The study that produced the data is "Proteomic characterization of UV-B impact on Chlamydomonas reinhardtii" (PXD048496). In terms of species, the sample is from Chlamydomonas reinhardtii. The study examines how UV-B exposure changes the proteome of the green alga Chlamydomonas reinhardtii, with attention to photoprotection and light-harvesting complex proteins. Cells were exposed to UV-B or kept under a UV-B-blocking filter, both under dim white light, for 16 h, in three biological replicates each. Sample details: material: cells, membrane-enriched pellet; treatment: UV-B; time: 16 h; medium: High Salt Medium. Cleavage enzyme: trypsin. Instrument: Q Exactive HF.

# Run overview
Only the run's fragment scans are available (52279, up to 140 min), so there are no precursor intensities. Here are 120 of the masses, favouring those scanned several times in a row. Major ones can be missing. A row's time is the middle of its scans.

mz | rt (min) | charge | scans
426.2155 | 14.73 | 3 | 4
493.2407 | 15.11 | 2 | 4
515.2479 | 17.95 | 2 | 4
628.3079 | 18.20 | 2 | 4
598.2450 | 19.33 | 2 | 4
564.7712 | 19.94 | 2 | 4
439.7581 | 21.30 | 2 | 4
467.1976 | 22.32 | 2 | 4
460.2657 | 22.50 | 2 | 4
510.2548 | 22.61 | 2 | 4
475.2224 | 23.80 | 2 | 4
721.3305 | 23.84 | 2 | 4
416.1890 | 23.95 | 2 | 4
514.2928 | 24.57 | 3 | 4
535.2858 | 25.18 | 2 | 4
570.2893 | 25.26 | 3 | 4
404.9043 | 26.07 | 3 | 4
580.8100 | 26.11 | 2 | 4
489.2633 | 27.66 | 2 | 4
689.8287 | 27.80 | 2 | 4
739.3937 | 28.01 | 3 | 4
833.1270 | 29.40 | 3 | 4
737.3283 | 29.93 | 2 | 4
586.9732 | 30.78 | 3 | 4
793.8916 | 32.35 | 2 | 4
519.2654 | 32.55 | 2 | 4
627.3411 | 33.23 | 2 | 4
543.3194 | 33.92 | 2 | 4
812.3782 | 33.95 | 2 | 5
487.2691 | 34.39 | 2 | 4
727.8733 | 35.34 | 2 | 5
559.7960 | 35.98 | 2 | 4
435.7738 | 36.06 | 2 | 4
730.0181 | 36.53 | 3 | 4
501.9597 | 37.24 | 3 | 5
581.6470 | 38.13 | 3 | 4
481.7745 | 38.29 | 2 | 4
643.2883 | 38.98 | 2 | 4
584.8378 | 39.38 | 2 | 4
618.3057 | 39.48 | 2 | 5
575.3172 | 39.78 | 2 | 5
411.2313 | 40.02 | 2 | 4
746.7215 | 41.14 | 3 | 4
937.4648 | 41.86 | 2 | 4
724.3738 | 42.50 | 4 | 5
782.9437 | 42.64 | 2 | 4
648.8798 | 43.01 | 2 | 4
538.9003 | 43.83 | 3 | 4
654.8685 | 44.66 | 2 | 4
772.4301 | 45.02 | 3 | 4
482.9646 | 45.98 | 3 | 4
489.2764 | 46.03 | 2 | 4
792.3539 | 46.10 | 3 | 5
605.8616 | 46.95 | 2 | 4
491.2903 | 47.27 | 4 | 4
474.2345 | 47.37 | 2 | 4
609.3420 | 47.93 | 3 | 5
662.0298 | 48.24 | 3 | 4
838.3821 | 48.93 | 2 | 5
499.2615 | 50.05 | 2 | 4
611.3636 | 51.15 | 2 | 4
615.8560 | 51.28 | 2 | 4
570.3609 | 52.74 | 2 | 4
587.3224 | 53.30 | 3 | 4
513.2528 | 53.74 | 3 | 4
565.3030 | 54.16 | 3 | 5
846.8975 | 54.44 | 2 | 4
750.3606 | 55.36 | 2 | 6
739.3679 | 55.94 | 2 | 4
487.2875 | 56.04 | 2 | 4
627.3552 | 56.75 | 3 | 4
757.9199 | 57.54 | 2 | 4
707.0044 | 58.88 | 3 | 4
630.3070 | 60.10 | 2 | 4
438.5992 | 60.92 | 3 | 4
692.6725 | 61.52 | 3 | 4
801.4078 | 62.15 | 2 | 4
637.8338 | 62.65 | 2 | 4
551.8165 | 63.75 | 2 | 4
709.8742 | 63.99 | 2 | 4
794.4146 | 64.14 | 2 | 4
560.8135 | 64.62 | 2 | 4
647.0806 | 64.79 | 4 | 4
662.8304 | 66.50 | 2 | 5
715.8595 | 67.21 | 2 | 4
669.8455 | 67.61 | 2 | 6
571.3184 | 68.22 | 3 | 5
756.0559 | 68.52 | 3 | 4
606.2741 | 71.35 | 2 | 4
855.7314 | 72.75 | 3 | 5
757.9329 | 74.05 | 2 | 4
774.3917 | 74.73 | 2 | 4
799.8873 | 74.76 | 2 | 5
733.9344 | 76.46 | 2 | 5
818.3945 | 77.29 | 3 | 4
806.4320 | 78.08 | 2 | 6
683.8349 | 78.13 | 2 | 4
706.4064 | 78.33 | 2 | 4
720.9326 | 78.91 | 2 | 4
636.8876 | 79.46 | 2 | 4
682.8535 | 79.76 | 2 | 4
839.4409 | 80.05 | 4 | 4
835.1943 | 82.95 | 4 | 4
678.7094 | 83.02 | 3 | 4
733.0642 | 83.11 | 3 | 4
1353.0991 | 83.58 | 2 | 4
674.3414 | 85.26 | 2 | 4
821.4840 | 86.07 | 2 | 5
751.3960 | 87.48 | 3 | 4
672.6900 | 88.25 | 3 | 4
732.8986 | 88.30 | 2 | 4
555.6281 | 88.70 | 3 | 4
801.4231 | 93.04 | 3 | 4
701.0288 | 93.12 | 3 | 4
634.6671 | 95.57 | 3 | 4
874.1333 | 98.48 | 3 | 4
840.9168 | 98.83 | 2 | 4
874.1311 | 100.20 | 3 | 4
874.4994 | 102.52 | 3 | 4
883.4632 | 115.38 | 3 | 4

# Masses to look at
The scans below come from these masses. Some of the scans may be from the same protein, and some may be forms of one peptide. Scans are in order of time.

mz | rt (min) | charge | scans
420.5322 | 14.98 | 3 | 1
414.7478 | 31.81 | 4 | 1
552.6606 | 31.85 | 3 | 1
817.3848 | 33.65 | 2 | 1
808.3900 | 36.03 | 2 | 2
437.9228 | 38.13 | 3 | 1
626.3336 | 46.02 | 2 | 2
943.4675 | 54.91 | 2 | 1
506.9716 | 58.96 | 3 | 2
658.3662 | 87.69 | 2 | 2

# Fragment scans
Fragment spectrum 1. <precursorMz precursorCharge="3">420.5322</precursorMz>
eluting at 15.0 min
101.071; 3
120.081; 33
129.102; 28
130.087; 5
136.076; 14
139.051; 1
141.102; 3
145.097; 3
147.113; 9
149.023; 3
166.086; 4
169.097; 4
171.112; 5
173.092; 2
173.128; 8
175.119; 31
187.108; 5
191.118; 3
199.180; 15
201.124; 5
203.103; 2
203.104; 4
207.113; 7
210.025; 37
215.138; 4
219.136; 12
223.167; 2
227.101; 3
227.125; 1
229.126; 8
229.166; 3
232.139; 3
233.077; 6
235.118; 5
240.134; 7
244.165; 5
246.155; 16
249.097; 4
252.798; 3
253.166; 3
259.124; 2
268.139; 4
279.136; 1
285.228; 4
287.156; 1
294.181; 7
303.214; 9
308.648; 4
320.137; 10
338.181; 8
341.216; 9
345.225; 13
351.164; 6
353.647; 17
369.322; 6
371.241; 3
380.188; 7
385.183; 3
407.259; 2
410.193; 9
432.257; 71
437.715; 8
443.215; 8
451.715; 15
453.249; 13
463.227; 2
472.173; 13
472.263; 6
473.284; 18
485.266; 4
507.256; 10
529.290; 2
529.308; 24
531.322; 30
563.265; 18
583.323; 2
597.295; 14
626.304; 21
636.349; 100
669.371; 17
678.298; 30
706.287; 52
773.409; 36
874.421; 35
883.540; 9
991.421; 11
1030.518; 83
Leading candidate: [Formyl]-DGDRPHLM[Oxidation]KF 0.35; alternatively none of these 0.65
What each peak is: 120.081 immonium F, 166.086 y1, 294.181 y2, 353.647 b6++, 410.193 b7++, 472.173 b4, 706.287 b6

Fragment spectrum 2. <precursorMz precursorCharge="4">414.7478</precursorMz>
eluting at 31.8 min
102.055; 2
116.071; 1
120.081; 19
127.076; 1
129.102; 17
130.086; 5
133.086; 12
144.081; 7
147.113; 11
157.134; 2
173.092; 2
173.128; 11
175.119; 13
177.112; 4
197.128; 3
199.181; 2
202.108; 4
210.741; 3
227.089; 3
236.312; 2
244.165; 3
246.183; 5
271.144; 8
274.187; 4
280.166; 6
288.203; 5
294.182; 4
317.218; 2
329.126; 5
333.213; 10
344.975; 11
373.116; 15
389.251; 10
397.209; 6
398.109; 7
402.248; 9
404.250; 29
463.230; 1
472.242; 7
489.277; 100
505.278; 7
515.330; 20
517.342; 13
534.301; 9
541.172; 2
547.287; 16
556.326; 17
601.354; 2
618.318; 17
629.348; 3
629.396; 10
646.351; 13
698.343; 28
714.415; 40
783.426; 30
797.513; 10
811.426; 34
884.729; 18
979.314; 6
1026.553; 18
Leading candidate: SIKPLDRDTLLASVK 0.90
What each peak is: 129.102 y1-H2O, 130.086 y1-NH3, 147.113 y1, 173.128 a2, 246.183 y2, 333.213 y3, 404.250 y4, 505.278 b9-NH3++, 517.342 y5, 1026.553 b9

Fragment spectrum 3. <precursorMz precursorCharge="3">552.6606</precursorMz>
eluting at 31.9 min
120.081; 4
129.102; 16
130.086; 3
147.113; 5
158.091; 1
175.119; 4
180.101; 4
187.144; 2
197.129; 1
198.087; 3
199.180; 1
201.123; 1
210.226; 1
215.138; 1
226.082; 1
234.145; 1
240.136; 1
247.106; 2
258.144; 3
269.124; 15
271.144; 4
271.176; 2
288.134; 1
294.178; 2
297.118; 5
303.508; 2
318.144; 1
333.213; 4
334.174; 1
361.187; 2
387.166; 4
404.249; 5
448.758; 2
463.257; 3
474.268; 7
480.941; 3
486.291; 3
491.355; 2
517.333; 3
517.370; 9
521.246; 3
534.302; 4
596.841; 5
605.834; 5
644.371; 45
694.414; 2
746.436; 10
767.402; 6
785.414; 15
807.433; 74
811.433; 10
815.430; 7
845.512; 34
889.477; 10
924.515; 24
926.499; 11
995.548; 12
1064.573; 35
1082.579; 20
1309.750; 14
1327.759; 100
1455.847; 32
Same neutral mass as scan 2, at another charge and at about the same time. Recurring here: that scan's y1, y3, y4 and y5.
Leading candidate: SIKPLDRDTLLASVK 0.99
What each peak is: 129.102 y1-H2O, 130.086 y1-NH3, 147.113 y1, 201.123 b2, 258.144 int(ASV), 333.213 y3, 404.249 y4, 463.257 b8++, 517.333 y5, 1309.750 y12-H2O, 1327.759 y12, 1455.847 y13

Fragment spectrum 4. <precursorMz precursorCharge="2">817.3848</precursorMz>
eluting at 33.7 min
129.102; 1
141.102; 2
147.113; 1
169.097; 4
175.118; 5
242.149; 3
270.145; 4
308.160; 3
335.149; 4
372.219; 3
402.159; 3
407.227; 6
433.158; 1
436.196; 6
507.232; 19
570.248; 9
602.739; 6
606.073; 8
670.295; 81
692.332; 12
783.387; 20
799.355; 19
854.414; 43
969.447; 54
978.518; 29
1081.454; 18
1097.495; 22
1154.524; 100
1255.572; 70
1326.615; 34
Leading candidate: [Gln->pyro-Glu]-QVPATGQDAIYATC[Carbamidomethyl]R 0.99
What each peak is: 141.102 int(PA-CO), 169.097 int(PA), 175.118 y1, 270.145 int(PAT), 308.160 b3, 335.149 y2, 402.159 int(TGQD), 436.196 y3, 507.232 y4, 570.248 int(PATGQD), 670.295 y5, 783.387 y6, 854.414 y7, 969.447 y8, 1097.495 y9, 1154.524 y10, 1255.572 y11, 1326.615 y12

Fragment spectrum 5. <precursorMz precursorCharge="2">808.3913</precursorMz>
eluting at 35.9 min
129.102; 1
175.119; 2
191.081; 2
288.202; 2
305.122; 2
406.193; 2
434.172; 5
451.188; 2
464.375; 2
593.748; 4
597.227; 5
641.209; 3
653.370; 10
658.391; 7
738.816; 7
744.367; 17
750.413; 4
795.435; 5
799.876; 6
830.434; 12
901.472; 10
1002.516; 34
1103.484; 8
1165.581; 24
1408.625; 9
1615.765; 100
Leading candidate: no peptide assigned

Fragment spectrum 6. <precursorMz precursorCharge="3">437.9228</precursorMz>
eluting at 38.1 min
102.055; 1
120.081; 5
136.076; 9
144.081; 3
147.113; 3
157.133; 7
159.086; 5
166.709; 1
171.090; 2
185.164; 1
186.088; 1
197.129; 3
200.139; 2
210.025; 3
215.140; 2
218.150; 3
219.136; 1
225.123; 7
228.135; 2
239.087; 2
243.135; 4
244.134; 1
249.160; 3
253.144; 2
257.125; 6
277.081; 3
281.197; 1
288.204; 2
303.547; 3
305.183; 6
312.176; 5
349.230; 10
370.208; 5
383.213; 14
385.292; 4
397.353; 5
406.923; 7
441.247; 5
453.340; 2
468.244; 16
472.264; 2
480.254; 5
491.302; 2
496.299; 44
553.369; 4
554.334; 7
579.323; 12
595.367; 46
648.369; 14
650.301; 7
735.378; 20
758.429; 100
Leading candidate: LAAANLYVLAHR 0.99
What each peak is: 136.076 immonium Y, 157.133 a2, 186.088 int(AN), 200.139 int(NL-CO), 228.135 int(NL), 257.125 int(AAN), 312.176 y2, 370.208 int(AANL), 383.213 y3, 441.247 b5, 496.299 y4, 554.334 b6, 595.367 y5, 758.429 y6

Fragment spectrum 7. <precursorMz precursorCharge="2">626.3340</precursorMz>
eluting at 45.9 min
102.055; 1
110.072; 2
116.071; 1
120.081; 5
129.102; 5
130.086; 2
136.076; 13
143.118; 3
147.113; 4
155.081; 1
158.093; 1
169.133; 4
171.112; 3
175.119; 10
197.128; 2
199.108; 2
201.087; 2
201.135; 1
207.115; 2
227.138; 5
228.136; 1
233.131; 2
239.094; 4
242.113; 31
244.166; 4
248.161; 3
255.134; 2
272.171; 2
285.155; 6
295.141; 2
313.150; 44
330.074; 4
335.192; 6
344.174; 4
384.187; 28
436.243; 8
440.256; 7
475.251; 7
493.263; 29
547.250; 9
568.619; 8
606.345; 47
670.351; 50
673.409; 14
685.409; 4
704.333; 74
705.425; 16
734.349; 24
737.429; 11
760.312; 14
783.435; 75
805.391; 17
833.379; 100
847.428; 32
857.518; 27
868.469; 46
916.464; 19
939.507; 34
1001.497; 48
Leading candidate: [Formyl]-VNAAYVIGTSTK 0.90
What each peak is: 129.102 y1-H2O, 130.086 y1-NH3, 136.076 immonium Y, 147.113 y1, 242.113 b2, 248.161 y2, 285.155 a3, 295.141 b3-H2O, 313.150 b3, 335.192 y3, 384.187 b4, 436.243 y4, 475.251 y5-H2O, 493.263 y5, 547.250 b5, 606.345 y6, 868.469 y8, 939.507 y9

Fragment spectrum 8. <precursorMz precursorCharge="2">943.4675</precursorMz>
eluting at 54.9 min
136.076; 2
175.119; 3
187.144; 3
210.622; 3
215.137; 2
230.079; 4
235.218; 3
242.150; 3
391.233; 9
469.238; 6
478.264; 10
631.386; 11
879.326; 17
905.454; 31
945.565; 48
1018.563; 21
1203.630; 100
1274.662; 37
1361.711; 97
Leading candidate: TLYM[Oxidation]SAGQINC[Carbamidomethyl]PIVFR 0.99
What each peak is: 136.076 immonium Y, 175.119 y1, 187.144 a2, 215.137 b2, 242.150 int(QI), 631.386 y5, 905.454 y7, 1018.563 y8, 1203.630 y10, 1274.662 y11, 1361.711 y12

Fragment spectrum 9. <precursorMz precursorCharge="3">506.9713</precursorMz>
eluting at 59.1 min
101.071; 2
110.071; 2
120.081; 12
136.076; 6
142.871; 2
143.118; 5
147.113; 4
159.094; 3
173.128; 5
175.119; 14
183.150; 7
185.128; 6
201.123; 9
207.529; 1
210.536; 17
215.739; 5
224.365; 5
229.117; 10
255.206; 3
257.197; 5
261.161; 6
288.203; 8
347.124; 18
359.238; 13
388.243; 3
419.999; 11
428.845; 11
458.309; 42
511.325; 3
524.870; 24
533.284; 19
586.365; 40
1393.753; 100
Leading candidate: VTPPPLGTGLQVALR 0.90
What each peak is: 101.071 immonium Q, 173.128 a2, 175.119 y1, 201.123 b2, 288.203 y2, 359.238 y3, 458.309 y4, 586.365 y5

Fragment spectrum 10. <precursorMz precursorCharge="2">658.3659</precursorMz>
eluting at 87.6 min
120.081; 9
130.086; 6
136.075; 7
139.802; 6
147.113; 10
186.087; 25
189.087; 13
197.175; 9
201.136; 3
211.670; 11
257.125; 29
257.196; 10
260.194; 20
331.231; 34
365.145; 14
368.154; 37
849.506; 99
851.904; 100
Leading candidate: [Gln->pyro-Glu]-QAGQVEYLLALK 0.90
What each peak is: 130.086 y1-NH3, 136.075 immonium Y, 147.113 y1, 186.087 int(GQ), 257.125 int(AGQ), 260.194 y2, 331.231 y3, 368.154 b4, 849.506 y7

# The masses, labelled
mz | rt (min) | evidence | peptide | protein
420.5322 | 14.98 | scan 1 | [Formyl]-DGDRPHLM[Oxidation]KF (only a guess) | Uncharacterized protein (A8HP90), if the peptide is right
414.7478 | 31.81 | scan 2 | SIKPLDRDTLLASVK | Pyruvate dehydrogenase E1 component subunit beta (A8JBC6)
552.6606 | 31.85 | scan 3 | SIKPLDRDTLLASVK | Pyruvate dehydrogenase E1 component subunit beta (A8JBC6)
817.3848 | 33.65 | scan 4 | [Gln->pyro-Glu]-QVPATGQDAIYATC[Carbamidomethyl]R | Beta-adaptin appendage C-terminal subdomain domain-containing protein (A0A2K3D8H2)
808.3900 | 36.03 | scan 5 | not assigned | -
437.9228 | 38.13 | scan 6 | LAAANLYVLAHR | Beta-adaptin appendage C-terminal subdomain domain-containing protein (A0A2K3D8H2)
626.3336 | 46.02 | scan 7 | [Formyl]-VNAAYVIGTSTK | Uncharacterized protein (A8HP90)
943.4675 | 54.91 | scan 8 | TLYM[Oxidation]SAGQINC[Carbamidomethyl]PIVFR | Pyruvate dehydrogenase E1 component subunit beta (A8JBC6)
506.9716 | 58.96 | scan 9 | VTPPPLGTGLQVALR | Beta-adaptin appendage C-terminal subdomain domain-containing protein (A0A2K3D8H2)
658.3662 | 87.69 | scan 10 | [Gln->pyro-Glu]-QAGQVEYLLALK | Beta-adaptin appendage C-terminal subdomain domain-containing protein (A0A2K3D8H2)

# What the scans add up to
- Scans 2, 3 and 8: 2 peptides of Pyruvate dehydrogenase E1 component subunit beta (CHLRE_16g677026v5, A8JBC6). These scans cover residues 127-142 and 267-281 of its 353 residues.
- Scans 4, 6, 9 and 10: 4 peptides of Beta-adaptin appendage C-terminal subdomain domain-containing protein (CHLRE_11g478156v5, A0A2K3D8H2). These scans cover residues 644-655, 711-725 and 784-810 of its 859 residues.